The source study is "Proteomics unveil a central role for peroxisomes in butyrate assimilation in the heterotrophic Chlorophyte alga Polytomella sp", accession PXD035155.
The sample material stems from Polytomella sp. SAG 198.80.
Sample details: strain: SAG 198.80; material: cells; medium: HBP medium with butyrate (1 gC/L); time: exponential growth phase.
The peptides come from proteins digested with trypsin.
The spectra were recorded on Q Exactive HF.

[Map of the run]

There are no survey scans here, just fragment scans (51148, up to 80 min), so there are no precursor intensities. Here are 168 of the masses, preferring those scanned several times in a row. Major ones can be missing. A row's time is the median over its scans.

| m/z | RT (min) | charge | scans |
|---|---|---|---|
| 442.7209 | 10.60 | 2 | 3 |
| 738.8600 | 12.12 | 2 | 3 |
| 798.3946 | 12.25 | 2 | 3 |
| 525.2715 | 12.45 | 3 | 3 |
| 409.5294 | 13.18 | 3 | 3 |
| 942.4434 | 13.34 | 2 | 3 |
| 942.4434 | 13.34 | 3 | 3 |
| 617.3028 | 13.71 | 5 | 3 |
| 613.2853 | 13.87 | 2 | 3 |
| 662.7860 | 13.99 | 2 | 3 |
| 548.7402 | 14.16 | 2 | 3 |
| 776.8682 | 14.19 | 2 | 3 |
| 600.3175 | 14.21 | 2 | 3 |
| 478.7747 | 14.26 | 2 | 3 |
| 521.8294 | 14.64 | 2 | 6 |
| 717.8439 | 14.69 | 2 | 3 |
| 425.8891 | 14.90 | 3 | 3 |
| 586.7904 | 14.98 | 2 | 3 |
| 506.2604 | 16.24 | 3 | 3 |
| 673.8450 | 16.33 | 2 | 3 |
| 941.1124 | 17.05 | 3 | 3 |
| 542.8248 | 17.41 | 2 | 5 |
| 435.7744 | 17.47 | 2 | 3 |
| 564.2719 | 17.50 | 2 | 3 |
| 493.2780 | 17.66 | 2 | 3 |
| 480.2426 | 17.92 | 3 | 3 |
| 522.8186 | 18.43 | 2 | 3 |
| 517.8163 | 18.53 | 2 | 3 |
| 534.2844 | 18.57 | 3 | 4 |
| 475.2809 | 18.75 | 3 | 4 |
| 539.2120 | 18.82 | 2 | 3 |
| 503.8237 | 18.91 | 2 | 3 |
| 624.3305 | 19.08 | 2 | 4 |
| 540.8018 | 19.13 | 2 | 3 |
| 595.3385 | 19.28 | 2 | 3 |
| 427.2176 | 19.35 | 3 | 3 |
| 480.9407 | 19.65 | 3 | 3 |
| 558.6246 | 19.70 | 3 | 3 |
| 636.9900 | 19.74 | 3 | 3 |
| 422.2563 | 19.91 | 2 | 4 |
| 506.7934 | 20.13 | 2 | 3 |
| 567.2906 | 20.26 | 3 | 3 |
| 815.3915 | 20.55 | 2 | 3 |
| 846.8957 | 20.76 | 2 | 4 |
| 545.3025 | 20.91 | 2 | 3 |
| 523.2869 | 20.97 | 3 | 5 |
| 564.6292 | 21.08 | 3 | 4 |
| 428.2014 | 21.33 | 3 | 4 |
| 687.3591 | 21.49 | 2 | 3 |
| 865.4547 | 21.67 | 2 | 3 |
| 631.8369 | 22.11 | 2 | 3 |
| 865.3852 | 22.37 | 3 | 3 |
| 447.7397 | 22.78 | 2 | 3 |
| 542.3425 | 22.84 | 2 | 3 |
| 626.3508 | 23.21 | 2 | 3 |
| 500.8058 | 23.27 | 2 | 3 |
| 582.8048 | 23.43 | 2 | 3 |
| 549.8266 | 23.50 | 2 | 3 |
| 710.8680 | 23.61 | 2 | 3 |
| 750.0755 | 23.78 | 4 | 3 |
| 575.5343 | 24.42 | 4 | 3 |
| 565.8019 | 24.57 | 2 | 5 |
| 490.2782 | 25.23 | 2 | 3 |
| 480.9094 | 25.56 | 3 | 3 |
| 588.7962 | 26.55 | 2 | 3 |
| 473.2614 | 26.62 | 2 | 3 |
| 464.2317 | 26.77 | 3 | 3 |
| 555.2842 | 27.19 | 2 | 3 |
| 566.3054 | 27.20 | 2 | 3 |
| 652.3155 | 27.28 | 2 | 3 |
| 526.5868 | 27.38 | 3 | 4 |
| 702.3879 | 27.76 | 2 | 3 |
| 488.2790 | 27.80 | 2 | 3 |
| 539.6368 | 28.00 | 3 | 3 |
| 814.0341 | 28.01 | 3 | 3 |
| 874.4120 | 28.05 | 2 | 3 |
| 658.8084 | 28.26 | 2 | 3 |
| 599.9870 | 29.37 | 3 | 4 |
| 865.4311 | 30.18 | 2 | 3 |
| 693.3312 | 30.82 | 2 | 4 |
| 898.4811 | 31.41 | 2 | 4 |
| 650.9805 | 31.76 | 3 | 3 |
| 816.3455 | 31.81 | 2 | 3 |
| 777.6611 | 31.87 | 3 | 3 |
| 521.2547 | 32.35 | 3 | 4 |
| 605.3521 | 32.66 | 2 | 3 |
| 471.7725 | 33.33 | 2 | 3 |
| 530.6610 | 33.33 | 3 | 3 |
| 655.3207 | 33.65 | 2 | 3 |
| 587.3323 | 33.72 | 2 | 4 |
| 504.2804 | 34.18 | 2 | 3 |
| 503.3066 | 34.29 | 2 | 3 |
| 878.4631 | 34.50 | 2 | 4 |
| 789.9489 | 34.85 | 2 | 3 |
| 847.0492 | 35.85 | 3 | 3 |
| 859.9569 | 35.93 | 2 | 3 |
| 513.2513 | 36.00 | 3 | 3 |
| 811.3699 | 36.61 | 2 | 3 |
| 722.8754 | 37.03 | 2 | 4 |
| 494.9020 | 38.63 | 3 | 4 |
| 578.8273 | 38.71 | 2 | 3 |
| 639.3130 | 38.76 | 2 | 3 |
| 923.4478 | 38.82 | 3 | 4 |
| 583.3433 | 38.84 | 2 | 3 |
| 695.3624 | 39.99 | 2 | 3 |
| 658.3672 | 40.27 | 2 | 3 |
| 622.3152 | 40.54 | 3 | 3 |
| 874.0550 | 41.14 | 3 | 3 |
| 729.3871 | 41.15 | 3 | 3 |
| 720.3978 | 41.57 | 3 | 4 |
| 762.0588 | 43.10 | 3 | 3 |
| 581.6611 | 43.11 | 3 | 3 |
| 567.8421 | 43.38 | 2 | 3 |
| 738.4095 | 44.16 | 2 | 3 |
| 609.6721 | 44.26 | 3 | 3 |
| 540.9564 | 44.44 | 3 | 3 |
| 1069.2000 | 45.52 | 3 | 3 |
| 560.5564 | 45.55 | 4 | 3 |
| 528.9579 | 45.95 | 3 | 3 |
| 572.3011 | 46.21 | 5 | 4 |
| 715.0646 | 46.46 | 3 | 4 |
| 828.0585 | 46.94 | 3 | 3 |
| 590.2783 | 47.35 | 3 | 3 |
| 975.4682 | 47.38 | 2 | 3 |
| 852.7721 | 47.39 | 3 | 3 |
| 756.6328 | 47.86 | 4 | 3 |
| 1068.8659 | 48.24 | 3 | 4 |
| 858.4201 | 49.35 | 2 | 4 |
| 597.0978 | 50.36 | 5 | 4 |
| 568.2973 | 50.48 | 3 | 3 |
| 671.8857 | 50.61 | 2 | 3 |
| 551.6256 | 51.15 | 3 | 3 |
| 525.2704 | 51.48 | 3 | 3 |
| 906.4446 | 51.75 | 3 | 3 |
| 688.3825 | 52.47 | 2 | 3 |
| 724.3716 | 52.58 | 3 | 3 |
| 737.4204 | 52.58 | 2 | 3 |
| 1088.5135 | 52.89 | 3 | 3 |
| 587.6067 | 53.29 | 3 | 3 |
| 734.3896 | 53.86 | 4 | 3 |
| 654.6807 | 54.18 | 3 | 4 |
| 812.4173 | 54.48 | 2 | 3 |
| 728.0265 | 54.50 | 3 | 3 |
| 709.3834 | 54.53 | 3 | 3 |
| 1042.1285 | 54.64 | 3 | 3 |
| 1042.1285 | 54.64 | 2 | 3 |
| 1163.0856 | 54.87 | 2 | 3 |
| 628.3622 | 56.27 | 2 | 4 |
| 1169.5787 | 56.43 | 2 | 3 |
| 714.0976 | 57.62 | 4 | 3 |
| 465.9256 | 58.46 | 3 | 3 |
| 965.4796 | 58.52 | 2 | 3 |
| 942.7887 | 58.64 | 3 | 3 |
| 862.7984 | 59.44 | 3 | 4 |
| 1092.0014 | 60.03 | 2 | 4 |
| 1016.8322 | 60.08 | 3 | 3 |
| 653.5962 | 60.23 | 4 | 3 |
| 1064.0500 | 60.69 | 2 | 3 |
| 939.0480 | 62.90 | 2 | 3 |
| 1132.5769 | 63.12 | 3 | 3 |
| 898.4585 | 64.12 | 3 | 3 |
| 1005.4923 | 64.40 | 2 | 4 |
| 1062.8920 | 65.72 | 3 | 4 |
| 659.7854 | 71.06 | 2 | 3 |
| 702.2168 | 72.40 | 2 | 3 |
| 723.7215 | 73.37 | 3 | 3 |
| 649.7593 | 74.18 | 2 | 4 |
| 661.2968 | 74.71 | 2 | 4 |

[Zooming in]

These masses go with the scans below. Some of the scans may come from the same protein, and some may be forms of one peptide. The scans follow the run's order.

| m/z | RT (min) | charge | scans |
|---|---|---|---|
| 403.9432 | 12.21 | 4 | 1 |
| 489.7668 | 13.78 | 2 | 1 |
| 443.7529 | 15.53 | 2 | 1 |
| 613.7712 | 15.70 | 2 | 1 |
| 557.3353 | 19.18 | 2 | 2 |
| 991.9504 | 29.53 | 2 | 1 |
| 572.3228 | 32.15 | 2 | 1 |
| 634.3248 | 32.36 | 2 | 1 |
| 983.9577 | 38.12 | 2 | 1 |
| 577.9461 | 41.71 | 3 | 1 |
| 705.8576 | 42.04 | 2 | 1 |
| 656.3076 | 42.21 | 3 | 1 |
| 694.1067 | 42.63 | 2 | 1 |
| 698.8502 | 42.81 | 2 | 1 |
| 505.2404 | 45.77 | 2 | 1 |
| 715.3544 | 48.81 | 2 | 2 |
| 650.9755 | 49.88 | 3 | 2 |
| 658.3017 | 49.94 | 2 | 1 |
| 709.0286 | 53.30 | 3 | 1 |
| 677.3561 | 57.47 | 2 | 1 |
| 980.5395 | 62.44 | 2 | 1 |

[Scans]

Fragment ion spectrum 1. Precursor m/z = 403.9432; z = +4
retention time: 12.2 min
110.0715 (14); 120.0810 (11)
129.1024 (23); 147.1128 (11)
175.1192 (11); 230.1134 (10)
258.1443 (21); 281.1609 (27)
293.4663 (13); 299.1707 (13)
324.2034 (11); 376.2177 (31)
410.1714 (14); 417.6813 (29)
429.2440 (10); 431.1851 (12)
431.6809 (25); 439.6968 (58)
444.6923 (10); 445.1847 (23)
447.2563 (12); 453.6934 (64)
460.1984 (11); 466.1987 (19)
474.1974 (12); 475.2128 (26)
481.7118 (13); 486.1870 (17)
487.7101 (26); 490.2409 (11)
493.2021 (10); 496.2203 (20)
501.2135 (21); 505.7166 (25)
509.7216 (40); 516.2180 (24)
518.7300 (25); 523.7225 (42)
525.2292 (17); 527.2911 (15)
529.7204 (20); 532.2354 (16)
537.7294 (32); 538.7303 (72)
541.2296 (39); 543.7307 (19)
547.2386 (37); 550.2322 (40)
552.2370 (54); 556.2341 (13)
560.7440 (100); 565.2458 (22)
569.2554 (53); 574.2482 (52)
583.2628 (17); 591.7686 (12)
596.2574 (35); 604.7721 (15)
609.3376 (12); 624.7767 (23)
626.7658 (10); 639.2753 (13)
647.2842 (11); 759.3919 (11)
Assignments: -
Match: unknown

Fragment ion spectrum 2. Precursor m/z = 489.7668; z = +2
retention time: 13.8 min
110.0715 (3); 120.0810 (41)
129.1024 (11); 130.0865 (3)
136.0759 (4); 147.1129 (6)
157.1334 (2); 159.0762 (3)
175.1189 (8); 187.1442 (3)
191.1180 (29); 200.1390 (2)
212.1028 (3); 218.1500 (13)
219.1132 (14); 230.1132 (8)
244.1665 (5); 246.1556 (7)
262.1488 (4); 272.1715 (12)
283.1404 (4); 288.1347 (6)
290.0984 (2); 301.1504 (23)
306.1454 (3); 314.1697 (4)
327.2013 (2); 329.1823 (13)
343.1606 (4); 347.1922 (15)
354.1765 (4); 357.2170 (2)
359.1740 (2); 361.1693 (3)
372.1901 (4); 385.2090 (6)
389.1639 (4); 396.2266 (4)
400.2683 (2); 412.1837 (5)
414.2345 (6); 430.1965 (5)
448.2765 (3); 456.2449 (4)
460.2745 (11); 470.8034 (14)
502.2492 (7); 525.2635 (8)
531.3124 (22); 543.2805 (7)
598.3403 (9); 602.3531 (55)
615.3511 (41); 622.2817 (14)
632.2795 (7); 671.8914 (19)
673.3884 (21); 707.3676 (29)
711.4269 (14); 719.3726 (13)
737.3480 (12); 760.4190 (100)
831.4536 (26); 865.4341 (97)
Assignments:
- y1, 147.11
- y2, 218.15
- y3, 347.19
- y4, 460.27
- y5, 531.31
- y6, 602.35
- y7, 673.39
- y8, 760.42
- y9, 831.45
- b2, 219.11
- b3, 306.15
- y1-H2O, 129.10
- y1-NH3, 130.09
- y2-H2O, 200.14
- y3-H2O, 329.18
- b3-H2O, 288.13
- b4-H2O, 359.17
- a2, 191.12
- internal AS, 159.08
- internal ASA-H2O, 212.10
- internal ASA, 230.11
- internal ASAA, 301.15
- internal AIE, 314.17
- internal AAAI, 327.20
- internal AAIE, 385.21
- Imm-F, 120.08
Match: FASAAAIEAK (0.99)

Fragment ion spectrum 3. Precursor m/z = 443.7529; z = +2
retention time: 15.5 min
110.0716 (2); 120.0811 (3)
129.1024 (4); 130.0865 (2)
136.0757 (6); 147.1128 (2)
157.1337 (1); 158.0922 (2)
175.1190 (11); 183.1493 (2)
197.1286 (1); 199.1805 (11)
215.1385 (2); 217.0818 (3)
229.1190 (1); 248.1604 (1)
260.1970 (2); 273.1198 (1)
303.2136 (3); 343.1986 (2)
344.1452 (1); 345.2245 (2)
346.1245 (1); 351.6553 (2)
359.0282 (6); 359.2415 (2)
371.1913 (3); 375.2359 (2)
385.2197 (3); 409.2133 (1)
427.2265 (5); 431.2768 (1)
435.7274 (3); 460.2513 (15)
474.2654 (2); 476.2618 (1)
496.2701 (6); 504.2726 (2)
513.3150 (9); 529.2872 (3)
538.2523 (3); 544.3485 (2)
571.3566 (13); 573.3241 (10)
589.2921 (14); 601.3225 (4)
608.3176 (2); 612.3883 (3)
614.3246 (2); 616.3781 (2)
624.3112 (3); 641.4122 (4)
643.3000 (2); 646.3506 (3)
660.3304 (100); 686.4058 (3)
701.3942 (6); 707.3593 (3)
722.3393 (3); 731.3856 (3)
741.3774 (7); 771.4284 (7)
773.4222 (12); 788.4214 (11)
Assignments:
- y1, 175.12
- y4, 460.25
- y5, 589.29
- y6, 660.33
- y7, 773.42
- y1-NH3, 158.09
- y2-NH3, 273.12
- y3-H2O, 385.22
- y6-NH3, 643.30
- a2, 199.18
- internal LD, 229.12
- internal IAEG, 371.19
Match: LIAEGLDR (0.99)

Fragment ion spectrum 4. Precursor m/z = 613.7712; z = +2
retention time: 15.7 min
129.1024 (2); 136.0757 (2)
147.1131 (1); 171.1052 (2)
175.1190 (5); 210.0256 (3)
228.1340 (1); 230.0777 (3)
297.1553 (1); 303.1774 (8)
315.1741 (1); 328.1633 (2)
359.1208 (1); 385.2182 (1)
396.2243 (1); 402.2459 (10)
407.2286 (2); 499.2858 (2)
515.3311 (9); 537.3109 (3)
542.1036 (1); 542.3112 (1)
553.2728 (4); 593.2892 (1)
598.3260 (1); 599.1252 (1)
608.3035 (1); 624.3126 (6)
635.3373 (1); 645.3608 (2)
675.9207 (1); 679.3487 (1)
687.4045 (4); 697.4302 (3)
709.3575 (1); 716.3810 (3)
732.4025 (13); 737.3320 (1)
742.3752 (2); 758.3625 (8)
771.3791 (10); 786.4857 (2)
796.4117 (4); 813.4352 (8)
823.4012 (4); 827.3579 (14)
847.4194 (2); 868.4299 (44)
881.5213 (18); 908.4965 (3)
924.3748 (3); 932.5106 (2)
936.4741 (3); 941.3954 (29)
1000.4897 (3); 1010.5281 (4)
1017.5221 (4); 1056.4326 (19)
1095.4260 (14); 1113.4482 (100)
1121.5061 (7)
Assignments:
- y1, 175.12
- y4, 553.27
- y5, 624.31
- y6, 771.38
- y7, 868.43
- b2, 230.08
- b3, 359.12
- Imm-Y, 136.08
Match: NDEPFAYQSR (0.90)

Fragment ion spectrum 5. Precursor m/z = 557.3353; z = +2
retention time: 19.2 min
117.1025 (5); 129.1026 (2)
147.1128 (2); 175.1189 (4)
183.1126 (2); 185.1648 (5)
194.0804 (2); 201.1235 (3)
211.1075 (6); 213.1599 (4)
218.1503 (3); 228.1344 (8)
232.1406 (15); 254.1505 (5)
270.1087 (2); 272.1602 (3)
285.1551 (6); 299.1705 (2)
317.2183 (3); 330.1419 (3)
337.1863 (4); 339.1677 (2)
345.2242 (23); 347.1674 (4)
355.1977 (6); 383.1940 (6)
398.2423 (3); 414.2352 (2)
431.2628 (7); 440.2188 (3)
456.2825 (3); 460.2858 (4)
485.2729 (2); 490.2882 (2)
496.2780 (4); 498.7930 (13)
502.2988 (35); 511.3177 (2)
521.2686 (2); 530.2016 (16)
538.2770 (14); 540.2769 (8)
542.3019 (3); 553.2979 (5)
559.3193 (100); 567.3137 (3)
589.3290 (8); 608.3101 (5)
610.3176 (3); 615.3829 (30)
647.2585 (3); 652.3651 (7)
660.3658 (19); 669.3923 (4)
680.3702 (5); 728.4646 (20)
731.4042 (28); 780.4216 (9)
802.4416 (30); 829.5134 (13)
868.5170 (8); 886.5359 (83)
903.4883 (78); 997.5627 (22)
Assignments:
- y1, 147.11
- y2, 218.15
- y3, 317.22
- y4, 431.26
- y5, 502.30
- y6, 615.38
- y7, 728.46
- y8, 829.51
- y9, 886.54
- b2, 228.13
- b3, 285.16
- y1-H2O, 129.10
- y2-NH3, 201.12
- y4-NH3, 414.24
- y5-NH3, 485.27
- y9-H2O, 868.52
- y10-NH3, 997.56
- y10-H2O++, 498.79
- b2-NH3, 211.11
- b8-NH3, 780.42
- internal GTL-H2O, 254.15
- internal GTL, 272.16
- internal IAN, 299.17
- internal IANV, 398.24
Match: VQGTLIANVAK (0.99)

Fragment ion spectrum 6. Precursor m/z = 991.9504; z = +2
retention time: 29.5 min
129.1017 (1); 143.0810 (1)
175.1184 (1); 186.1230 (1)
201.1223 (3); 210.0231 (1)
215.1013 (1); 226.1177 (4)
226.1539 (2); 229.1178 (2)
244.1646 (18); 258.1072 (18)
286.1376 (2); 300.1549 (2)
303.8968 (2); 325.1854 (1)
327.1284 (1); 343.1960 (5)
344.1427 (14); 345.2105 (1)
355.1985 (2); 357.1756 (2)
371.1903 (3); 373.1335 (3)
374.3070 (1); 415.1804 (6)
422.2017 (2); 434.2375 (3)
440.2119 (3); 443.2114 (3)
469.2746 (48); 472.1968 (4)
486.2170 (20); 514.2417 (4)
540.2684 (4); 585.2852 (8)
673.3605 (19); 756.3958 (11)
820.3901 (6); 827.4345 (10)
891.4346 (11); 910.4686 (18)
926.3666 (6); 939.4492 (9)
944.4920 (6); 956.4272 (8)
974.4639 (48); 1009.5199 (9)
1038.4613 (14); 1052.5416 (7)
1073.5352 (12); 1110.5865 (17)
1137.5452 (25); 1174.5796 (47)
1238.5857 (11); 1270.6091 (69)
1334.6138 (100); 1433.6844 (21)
Assignments:
- y2, 244.16
- y4, 469.27
- y6, 673.36
- y7, 820.39
- y8, 891.43
- y9, 1038.46
- y10, 1137.55
- y11, 1238.59
- y17++, 956.43
- b2, 143.08
- b3, 258.11
- b4, 371.19
- b5, 486.22
- b6, 585.29
- y1-H2O, 129.10
- y2-H2O, 226.15
- y3-NH3, 355.20
- y7-CH4SO, 756.40
- y8-CH4SO, 827.43
- y10-CH4SO, 1073.54
- y11-CH4SO, 1174.58
- y12-CH4SO, 1334.61
- y13-CH4SO, 1433.68
- a4, 343.20
- internal ADL, 300.15
- internal DLD, 344.14
- internal ADLD, 415.18
- internal DLDV, 443.21
Match: AADLDVC(cam)TVM(ox)AM(ox)GFPQPK (0.99)

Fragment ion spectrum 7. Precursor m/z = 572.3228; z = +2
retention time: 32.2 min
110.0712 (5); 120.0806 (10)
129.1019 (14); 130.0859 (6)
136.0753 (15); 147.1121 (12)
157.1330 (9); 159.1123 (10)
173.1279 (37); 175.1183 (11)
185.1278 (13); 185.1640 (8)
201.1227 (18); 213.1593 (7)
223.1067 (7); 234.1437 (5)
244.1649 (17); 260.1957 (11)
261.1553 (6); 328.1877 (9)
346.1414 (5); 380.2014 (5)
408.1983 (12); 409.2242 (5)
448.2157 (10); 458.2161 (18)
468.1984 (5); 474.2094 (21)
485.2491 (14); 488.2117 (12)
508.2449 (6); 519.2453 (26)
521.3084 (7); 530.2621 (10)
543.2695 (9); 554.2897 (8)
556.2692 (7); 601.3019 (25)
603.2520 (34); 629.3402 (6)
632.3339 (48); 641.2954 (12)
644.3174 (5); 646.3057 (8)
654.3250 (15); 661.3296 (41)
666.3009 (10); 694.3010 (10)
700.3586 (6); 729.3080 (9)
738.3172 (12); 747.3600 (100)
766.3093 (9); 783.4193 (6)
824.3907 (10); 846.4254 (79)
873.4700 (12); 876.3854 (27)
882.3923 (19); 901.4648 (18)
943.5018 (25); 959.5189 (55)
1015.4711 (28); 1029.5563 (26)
Assignments:
- y1, 175.12
- y4, 448.22
- y5, 519.25
- y6, 632.33
- y7, 747.36
- y8, 846.43
- y9, 959.52
- b2, 185.13
- a2, 157.13
- internal LVD, 328.19
Match: LALVDLAGSER (0.99)

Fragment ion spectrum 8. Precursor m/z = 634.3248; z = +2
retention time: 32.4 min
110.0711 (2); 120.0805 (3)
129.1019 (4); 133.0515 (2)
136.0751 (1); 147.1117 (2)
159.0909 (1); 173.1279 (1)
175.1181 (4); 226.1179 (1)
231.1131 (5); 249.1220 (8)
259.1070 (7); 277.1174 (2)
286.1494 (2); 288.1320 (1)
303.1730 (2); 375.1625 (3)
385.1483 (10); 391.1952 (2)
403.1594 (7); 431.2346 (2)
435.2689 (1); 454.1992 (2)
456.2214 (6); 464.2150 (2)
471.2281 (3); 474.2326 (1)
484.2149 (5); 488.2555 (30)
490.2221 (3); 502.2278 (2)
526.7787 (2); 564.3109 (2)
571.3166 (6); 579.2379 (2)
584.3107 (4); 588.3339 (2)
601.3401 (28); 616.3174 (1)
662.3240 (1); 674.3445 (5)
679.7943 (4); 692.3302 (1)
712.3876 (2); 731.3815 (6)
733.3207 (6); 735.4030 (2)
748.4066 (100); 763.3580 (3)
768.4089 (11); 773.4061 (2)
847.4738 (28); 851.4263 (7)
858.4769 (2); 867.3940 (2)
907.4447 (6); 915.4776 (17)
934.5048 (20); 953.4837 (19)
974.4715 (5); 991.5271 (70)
Assignments:
- y1, 175.12
- y2, 303.17
- y3, 431.23
- y4, 488.26
- y5, 601.34
- y6, 748.41
- y7, 847.47
- y8, 934.50
- y9, 991.53
- b2, 277.12
- y2-NH3, 286.15
- y4-NH3, 471.23
- y5-NH3, 584.31
- y6-NH3, 731.38
- b2-H2O, 259.11
- b4-H2O, 403.16
- b5-H2O, 502.23
- a2, 249.12
- internal FGSV, 391.20
- Imm-F, 120.08
Match: EFGSVFLGQQR (0.99)

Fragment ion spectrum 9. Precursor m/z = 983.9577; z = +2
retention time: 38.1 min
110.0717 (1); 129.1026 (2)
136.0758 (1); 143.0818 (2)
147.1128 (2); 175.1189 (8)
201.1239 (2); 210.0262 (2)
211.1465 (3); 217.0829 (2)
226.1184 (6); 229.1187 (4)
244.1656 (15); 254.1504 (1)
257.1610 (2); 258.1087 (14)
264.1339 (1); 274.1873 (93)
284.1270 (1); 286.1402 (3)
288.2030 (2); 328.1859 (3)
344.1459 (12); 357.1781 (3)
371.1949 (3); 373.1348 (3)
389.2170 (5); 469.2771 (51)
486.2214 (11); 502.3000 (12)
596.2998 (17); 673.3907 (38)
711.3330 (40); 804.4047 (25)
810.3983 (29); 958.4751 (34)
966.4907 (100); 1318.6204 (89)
Against scan 6, this peptide measures about 15.99 Da lighter. Shared peaks include that scan's b2, b3, b4, b5, y2 and y4. Moved by the same mass: that scan's y7 to 804.40.
Assignments:
- y1, 147.11
- y2, 244.17
- y4, 469.28
- y7, 804.40
- b2, 143.08
- b3, 258.11
- b4, 371.19
- b5, 486.22
- y1-H2O, 129.10
- y12-CH4SO, 1318.62
Match: AADLDVC(cam)TVM(ox)AMGFPQPK (0.90)

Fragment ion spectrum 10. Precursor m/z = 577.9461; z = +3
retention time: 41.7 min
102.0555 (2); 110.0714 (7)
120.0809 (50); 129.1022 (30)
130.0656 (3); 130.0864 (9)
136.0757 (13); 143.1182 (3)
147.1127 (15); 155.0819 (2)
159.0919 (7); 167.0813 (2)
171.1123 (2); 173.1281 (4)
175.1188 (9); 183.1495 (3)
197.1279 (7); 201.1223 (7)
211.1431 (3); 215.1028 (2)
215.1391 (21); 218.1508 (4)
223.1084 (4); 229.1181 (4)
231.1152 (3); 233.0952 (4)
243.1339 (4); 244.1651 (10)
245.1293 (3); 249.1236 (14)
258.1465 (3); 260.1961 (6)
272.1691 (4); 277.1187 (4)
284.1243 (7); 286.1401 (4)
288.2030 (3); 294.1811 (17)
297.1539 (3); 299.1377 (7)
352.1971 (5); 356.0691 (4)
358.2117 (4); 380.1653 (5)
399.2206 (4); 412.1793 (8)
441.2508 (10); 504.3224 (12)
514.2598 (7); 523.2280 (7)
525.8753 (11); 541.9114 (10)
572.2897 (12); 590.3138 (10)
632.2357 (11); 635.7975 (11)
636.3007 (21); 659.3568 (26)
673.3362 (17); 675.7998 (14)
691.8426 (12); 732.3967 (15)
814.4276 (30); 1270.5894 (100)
Assignments:
- y1, 147.11
- y2, 294.18
- y3, 441.25
- y4, 572.29
- y5, 673.34
- y10, 1270.59
- y10++, 635.80
- b2, 277.12
- y1-H2O, 129.10
- y1-NH3, 130.09
- b4-NH3++, 223.11
- a2, 249.12
- internal PGE, 284.12
- internal TMF, 380.17
- internal PGEQ, 412.18
- Imm-E, 102.06
- Imm-F, 120.08
- Imm-W, 159.09
Match: FEGKPGEQWTMFFK (0.99)

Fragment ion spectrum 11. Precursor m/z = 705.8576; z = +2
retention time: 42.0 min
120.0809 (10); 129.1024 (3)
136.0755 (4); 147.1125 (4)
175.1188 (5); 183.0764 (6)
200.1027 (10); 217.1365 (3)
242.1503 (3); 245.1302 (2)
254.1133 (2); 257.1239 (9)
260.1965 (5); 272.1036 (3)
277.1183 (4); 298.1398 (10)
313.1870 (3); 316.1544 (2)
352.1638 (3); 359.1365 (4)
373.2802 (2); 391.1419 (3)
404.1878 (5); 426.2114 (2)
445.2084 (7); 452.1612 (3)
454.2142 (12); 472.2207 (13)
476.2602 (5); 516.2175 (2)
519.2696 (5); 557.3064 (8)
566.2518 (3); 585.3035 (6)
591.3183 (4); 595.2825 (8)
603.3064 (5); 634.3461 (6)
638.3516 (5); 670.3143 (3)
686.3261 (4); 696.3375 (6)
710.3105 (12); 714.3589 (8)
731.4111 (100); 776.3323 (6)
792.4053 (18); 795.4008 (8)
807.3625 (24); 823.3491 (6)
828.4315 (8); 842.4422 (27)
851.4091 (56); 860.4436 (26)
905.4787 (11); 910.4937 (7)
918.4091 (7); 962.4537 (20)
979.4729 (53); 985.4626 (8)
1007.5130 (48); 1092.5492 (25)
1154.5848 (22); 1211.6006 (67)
Assignments:
- y1, 147.11
- y2, 260.20
- y3, 373.28
- y6, 731.41
- y8, 1007.51
- y9, 1154.58
- y10, 1211.60
- b2, 200.10
- b3, 257.12
- b4, 404.19
- y1-H2O, 129.10
- y7-H2O, 842.44
- b2-NH3, 183.08
- internal PC(pam), 272.10
- internal FE, 277.12
- internal GFF, 352.16
- internal PC(pam)S, 359.14
- internal PC(pam)SL, 472.22
- internal PC(pam)SLL, 585.30
- Imm-F, 120.08
Match: AQGFFEPC(pam)SLLK (0.70); or something unlisted (0.30)

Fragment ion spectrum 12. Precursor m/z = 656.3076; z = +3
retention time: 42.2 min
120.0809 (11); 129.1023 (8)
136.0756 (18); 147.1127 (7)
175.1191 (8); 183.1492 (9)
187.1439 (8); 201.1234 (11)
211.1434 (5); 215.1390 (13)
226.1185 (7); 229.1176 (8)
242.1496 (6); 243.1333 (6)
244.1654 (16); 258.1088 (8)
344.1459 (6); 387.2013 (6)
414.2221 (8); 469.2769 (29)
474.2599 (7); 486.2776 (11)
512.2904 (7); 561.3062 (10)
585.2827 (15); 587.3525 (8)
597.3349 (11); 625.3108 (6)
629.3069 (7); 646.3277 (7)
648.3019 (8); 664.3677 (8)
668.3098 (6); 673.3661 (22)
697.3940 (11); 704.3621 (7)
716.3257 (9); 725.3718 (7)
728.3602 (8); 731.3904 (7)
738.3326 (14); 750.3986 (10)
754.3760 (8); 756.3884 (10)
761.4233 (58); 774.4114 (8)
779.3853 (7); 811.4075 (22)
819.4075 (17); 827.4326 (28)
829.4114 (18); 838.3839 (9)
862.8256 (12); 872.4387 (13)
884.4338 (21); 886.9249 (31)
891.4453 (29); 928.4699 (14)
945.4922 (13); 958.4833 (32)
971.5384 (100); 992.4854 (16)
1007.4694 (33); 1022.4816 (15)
Same neutral mass as scan 9, at another charge, but 4 min later. A modification may sit on another residue here, which would move the fragments between the two sites. The peaks in common include scan 9's b3, y1, y2 and y4.
Assignments:
- y1, 147.11
- y2, 244.17
- y4, 469.28
- y6, 673.37
- y8, 891.45
- y9, 1022.48
- b3, 258.11
- b6, 585.28
- y1-H2O, 129.10
- y9-CH4SO, 958.48
- Imm-F, 120.08
Match: AADLDVC(cam)TVMAM(ox)GFPQPK (0.85); or something unlisted (0.15)

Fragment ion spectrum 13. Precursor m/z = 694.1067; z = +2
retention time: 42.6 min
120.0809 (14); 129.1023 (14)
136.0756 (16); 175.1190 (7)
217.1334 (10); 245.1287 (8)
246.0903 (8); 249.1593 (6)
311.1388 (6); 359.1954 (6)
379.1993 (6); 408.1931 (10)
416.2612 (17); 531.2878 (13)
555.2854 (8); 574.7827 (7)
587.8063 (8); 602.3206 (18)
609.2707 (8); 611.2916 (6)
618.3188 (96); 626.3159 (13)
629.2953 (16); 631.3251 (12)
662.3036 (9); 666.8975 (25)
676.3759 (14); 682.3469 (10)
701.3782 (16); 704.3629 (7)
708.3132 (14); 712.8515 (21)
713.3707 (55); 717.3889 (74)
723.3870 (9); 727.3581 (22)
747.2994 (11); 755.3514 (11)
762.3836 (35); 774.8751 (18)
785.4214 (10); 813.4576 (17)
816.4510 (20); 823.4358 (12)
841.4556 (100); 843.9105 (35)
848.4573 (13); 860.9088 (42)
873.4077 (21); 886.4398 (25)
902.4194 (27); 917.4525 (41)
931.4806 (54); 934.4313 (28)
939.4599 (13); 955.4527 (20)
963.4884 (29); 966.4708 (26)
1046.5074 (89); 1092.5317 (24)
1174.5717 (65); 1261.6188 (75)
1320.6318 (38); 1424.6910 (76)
Assignments: -
Match: unidentified

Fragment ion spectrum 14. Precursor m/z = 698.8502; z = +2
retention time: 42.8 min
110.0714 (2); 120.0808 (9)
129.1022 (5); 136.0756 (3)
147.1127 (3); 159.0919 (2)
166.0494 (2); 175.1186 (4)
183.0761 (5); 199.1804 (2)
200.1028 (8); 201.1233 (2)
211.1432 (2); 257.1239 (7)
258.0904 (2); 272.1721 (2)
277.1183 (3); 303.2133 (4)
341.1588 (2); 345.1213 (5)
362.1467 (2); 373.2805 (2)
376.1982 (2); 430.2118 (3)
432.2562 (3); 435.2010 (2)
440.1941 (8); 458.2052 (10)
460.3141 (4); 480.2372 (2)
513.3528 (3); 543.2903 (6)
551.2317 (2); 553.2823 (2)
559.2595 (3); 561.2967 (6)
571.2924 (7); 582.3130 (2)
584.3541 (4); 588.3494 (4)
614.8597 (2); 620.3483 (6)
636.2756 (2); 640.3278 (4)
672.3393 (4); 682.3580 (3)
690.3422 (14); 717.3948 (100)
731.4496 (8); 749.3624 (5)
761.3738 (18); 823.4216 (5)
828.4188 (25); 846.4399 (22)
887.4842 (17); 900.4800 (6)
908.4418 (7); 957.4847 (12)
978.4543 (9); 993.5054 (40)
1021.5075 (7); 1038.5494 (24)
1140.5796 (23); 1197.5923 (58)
Assignments:
- y1, 147.11
- y3, 373.28
- y4, 460.31
- y5, 620.35
- y6, 717.39
- y7, 846.44
- y8, 993.51
- y9, 1140.58
- y10, 1197.59
- b2, 200.10
- b3, 257.12
- y1-H2O, 129.10
- b2-NH3, 183.08
- precursor-NH3++, 690.34
- internal SL, 201.12
- internal PC(cam), 258.09
- internal FE, 277.12
- internal PC(cam)S, 345.12
- internal PC(cam)SL, 458.21
- internal PC(cam)SLL, 571.29
- Imm-F, 120.08
Match: AQGFFEPC(cam)SLLK (0.99)

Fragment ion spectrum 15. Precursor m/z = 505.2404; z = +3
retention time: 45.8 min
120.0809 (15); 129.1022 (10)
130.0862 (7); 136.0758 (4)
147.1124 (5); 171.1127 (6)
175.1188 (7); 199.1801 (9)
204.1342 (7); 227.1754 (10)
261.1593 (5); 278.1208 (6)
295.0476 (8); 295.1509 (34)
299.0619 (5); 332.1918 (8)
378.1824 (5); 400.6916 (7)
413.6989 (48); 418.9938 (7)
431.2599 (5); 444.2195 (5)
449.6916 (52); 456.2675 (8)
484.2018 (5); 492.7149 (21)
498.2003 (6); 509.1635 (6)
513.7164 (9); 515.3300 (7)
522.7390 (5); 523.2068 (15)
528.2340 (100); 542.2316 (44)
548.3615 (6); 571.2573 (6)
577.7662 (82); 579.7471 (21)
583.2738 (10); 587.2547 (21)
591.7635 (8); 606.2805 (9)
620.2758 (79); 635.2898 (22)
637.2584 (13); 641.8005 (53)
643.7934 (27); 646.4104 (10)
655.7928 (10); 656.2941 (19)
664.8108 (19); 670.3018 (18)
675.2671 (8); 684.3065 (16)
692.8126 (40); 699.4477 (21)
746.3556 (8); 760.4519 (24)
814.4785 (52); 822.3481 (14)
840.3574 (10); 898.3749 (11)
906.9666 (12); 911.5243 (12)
Assignments:
- y1, 147.11
- y2, 204.13
- y4, 332.19
- y5, 431.26
- y9, 840.36
- y10++, 513.72
- y11++, 587.25
- y12++, 643.79
- b8, 898.37
- y1-H2O, 129.10
- y1-NH3, 130.09
- Imm-F, 120.08
Match: GGLIFWADNAVGAGK plus a calcium ion in place of two protons (+37.947 Da), site not determined (0.40); or something unlisted (0.60)

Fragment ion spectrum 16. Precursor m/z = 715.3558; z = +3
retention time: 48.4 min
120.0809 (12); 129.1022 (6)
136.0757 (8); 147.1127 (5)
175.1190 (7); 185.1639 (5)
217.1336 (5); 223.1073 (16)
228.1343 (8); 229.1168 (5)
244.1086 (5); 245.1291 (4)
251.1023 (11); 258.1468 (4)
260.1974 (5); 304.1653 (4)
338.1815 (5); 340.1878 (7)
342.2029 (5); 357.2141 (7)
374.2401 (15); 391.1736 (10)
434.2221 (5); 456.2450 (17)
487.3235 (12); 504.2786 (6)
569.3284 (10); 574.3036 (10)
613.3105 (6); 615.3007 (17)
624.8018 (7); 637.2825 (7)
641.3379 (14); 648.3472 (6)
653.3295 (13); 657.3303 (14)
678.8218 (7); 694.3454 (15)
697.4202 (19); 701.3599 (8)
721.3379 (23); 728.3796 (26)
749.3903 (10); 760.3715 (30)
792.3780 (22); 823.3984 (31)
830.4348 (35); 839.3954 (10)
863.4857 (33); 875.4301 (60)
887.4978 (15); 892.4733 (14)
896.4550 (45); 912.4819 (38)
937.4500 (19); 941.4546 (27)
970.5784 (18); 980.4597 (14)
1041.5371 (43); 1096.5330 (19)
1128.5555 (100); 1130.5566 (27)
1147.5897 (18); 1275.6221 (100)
Assignments:
- y1, 175.12
- y4, 504.28
- y5, 641.34
- y8, 912.48
- y9, 1041.54
- y10, 1128.56
- y11, 1275.62
- y13++, 760.37
- b2, 251.10
- a2, 223.11
- internal VFG, 304.17
- Imm-F, 120.08
- Imm-Y, 136.08
Match: SYVFGAPFFSESAIHESLR (0.99)

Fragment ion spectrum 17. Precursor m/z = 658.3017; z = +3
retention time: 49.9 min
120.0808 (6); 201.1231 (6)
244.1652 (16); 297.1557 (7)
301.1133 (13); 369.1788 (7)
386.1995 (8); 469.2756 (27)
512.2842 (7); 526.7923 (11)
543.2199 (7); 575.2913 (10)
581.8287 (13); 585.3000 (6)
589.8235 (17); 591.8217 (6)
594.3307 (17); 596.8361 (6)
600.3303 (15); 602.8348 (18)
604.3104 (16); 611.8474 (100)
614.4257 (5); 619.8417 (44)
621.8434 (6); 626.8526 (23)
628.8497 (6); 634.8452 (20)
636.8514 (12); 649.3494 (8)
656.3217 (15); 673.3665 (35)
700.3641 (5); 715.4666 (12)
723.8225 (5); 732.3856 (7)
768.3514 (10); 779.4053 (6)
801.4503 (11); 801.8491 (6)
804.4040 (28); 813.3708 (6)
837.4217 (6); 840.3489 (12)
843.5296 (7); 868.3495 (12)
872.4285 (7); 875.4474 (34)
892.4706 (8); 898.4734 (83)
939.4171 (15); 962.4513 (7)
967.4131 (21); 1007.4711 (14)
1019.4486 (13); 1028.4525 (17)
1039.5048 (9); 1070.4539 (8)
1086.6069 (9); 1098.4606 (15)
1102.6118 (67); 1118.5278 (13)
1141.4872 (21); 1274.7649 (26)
Assignments:
- y2, 244.17
- y4, 469.28
- y6, 673.37
- y7, 804.40
- y8, 875.45
- y14++, 801.85
- b8, 868.35
- b9, 967.41
- b10, 1098.46
- a8, 840.35
- a9, 939.42
- a10, 1070.45
- Imm-F, 120.08
Match: AADLDVC(cam)TVMAMGFPQPK, carrying a sodium ion in place of a proton (+21.982 Da) at an undetermined site (0.40); or something unlisted (0.60)

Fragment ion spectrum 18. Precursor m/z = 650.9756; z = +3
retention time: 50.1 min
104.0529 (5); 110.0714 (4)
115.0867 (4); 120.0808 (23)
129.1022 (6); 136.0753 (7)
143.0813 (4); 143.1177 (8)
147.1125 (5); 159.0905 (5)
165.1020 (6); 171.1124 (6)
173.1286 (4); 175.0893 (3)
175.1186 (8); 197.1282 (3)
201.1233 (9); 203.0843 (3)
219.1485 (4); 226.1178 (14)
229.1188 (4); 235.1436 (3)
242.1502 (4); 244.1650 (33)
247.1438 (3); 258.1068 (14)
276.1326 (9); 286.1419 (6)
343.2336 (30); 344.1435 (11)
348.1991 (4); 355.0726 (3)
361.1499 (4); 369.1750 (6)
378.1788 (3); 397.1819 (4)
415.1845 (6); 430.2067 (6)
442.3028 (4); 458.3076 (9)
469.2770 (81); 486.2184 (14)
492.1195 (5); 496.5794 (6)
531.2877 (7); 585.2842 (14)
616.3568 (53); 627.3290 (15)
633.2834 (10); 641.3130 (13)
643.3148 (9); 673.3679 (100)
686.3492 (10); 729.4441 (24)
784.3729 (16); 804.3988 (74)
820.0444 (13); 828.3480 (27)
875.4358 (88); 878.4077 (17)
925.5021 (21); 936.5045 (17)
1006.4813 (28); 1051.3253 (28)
Compared with scan 9, the neutral mass is about 16.00 Da lighter. The peaks in common include scan 9's b2, b3, b5, y1, y2, y4 and y7.
Assignments:
- y1, 147.11
- y2, 244.17
- y4, 469.28
- y4++, 235.14
- y5, 616.36
- y6, 673.37
- y7, 804.40
- y8, 875.44
- y9, 1006.48
- b2, 143.08
- b3, 258.11
- b5, 486.22
- b6, 585.28
- y1-H2O, 129.10
- b8-H2O, 828.35
- a2, 115.09
- internal TV-CO, 173.13
- internal MA-CO, 175.09
- internal TV, 201.12
- internal MA, 203.08
- internal PQ, 226.12
- internal DL, 229.12
- internal DLD, 344.14
- internal ADLD, 415.18
- internal GFPQ, 430.21
- Imm-M, 104.05
- Imm-F, 120.08
Match: AADLDVC(cam)TVMAMGFPQPK (0.99)

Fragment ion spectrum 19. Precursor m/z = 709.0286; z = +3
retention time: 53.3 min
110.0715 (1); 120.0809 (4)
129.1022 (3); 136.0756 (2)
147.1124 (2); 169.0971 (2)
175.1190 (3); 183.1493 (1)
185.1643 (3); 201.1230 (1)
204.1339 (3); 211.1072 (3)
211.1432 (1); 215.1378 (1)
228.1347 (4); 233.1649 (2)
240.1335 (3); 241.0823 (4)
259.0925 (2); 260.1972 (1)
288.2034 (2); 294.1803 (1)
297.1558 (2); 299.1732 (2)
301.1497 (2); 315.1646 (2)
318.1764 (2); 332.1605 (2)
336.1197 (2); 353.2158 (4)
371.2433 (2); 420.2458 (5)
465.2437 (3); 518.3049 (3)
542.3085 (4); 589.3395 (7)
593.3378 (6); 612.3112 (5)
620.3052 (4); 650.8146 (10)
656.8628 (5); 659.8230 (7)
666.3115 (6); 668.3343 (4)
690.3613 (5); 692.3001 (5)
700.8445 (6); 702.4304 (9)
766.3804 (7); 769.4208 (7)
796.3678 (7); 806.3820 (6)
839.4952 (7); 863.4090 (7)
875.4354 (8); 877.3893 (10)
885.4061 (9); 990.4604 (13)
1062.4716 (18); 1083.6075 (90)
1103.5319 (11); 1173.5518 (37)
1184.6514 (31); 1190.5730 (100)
Assignments:
- y1, 175.12
- y3, 371.24
- y4, 518.30
- y5, 589.34
- y6, 702.43
- y7, 839.50
- y7++, 420.25
- y9, 1083.61
- y9++, 542.31
- y10, 1184.65
- b2, 259.09
- b2-H2O, 241.08
- internal PAA, 240.13
- internal PAAI, 353.22
- Imm-H, 110.07
- Imm-F, 120.08
Match: (ac)-SEENSPAAITPFHLAFPVR (0.99)

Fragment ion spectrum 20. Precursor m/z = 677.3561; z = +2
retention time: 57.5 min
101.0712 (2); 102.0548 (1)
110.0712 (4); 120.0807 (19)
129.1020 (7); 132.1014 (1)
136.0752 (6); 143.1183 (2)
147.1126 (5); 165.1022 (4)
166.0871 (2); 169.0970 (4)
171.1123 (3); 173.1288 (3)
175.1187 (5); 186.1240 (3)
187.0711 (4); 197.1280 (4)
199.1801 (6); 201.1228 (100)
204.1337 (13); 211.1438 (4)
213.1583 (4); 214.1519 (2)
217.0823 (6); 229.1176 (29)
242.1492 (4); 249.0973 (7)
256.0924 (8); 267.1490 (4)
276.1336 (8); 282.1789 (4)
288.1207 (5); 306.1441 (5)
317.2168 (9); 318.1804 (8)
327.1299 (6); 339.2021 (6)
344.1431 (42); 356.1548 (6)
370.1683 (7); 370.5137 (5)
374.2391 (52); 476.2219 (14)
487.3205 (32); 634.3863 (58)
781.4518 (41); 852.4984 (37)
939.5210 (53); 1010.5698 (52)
Assignments:
- y1, 147.11
- y2, 204.13
- y3, 317.22
- y4, 374.24
- y5, 487.32
- y6, 634.39
- y7, 781.45
- y8, 852.50
- y9, 939.52
- y10, 1010.57
- b2, 229.12
- b3, 344.14
- y1-H2O, 129.10
- y2-H2O, 186.12
- a2, 201.12
- internal LG-CO, 143.12
- internal LG, 171.11
- internal DA, 187.07
- internal SAF, 306.14
- internal FLG, 318.18
- Imm-F, 120.08
Match: DLDASAFFLGLGK (0.99)

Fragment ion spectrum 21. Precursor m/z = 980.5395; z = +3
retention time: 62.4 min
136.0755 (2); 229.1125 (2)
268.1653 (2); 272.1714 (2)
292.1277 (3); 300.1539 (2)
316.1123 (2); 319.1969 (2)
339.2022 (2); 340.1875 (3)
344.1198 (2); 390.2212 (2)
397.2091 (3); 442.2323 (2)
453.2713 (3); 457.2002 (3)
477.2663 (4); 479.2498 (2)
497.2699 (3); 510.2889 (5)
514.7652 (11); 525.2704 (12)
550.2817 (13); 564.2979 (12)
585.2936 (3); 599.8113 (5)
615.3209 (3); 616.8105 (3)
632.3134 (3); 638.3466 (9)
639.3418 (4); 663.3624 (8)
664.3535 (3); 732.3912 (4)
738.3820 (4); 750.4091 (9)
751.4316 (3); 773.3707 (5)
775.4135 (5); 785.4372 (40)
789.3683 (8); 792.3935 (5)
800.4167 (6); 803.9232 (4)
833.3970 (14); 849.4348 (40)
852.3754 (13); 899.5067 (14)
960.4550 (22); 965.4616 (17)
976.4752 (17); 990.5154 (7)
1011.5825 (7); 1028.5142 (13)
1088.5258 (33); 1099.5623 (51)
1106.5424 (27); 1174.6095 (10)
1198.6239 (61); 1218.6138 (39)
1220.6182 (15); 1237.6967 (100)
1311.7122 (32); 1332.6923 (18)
Assignments:
- y7, 785.44
- y11, 1237.70
- b8, 800.42
- b10, 1028.51
- b10++, 514.77
- b11, 1099.56
- b11++, 550.28
- b12, 1198.62
- b12++, 599.81
- b13, 1311.71
- b5-H2O, 497.27
- internal YQ, 292.13
- internal GIE, 300.15
- internal PEI, 340.19
- internal PAEV, 397.21
- internal PEIL, 453.27
- internal PAEVL, 510.29
- Imm-Y, 136.08
Match: KGIESVEGVEAVIYQVPEILPAEVLEK selected as M+1 (0.90)

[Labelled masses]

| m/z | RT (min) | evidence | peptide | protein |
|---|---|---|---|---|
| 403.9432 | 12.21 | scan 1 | unknown | - |
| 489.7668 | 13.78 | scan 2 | FASAAAIEAK | TNase-like domain-containing protein (A0A7S0YB02) |
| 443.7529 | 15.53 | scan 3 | LIAEGLDR | TNase-like domain-containing protein (A0A7S0YB02) |
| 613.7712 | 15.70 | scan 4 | NDEPFAYQSR | TNase-like domain-containing protein (A0A7S0YB02) |
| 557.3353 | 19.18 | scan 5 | VQGTLIANVAK | NAD(P)H dehydrogenase (quinone) (A0A7S0V6V8) |
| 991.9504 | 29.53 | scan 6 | AADLDVC(cam)TVM(ox)AM(ox)GFPQPK | 3-hydroxyacyl-CoA dehydrogenase (A0A7S0UTE4) |
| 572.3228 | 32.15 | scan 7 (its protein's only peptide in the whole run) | LALVDLAGSER | Kinesin-like protein (A0A7S0V1L1) (rests on one peptide) |
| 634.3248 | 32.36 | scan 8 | EFGSVFLGQQR | TNase-like domain-containing protein (A0A7S0YB02) |
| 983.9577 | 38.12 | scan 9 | AADLDVC(cam)TVM(ox)AMGFPQPK | 3-hydroxyacyl-CoA dehydrogenase (A0A7S0UTE4) |
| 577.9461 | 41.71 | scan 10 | FEGKPGEQWTMFFK | VOC domain-containing protein (A0A7S0UNN6) |
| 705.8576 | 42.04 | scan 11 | AQGFFEPC(pam)SLLK (uncertain) | 3-hydroxyacyl-CoA dehydrogenase (A0A7S0UTE4), if the peptide is right |
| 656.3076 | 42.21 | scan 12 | AADLDVC(cam)TVMAM(ox)GFPQPK | 3-hydroxyacyl-CoA dehydrogenase (A0A7S0UTE4) |
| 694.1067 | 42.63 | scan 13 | unknown | - |
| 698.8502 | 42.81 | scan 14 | AQGFFEPC(cam)SLLK | 3-hydroxyacyl-CoA dehydrogenase (A0A7S0UTE4) |
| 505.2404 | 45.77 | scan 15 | GGLIFWADNAVGAGK with a calcium ion in place of two protons (+37.947 Da); the site is not settled (only a guess) | 3-hydroxyacyl-CoA dehydrogenase (A0A7S0UTE4), if the peptide is right |
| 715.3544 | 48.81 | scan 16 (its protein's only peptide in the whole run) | SYVFGAPFFSESAIHESLR | Uncharacterized protein (A0A7S0V0K4) (rests on one peptide) |
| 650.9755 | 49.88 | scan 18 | AADLDVC(cam)TVMAMGFPQPK | 3-hydroxyacyl-CoA dehydrogenase (A0A7S0UTE4) |
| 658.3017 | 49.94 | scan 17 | AADLDVC(cam)TVMAMGFPQPK + a sodium ion in place of a proton (+21.982 Da) (site open) (only a guess) | 3-hydroxyacyl-CoA dehydrogenase (A0A7S0UTE4), if the peptide is right |
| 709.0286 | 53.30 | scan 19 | (ac)-SEENSPAAITPFHLAFPVR | VOC domain-containing protein (A0A7S0UNN6) |
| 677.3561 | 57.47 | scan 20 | DLDASAFFLGLGK | TNase-like domain-containing protein (A0A7S0YB02) |
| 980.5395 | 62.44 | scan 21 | KGIESVEGVEAVIYQVPEILPAEVLEK selected as M+1 | NAD(P)H dehydrogenase (quinone) (A0A7S0V6V8) |

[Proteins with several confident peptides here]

- Scans 2, 3, 4, 8 and 20: 5 peptides of TNase-like domain-containing protein (PPAR00522_LOCUS2968, A0A7S0YB02, Polytomella parva). These scans cover residues 53-62, 89-99, 115-124, 164-176 and 331-338 of its 553 residues.
- Scans 5 and 21: 2 peptides of NAD(P)H dehydrogenase (quinone) (PPAR00522_LOCUS15298, A0A7S0V6V8, Polytomella parva). These scans cover residues 25-51 and 188-198 of its 202 residues.
- Scans 6, 9, 12, 14 and 18: 2 peptides of 3-hydroxyacyl-CoA dehydrogenase (PPAR00522_LOCUS4198, A0A7S0UTE4, Polytomella parva). These scans cover residues 659-676 and 707-718 of its 747 residues. Scans 11, 15 and 17 may belong here too.
- Scans 10 and 19: 2 peptides of VOC domain-containing protein (PPAR00522_LOCUS1553, A0A7S0UNN6, Polytomella parva). These scans cover residues 2-20 and 112-125 of its 150 residues.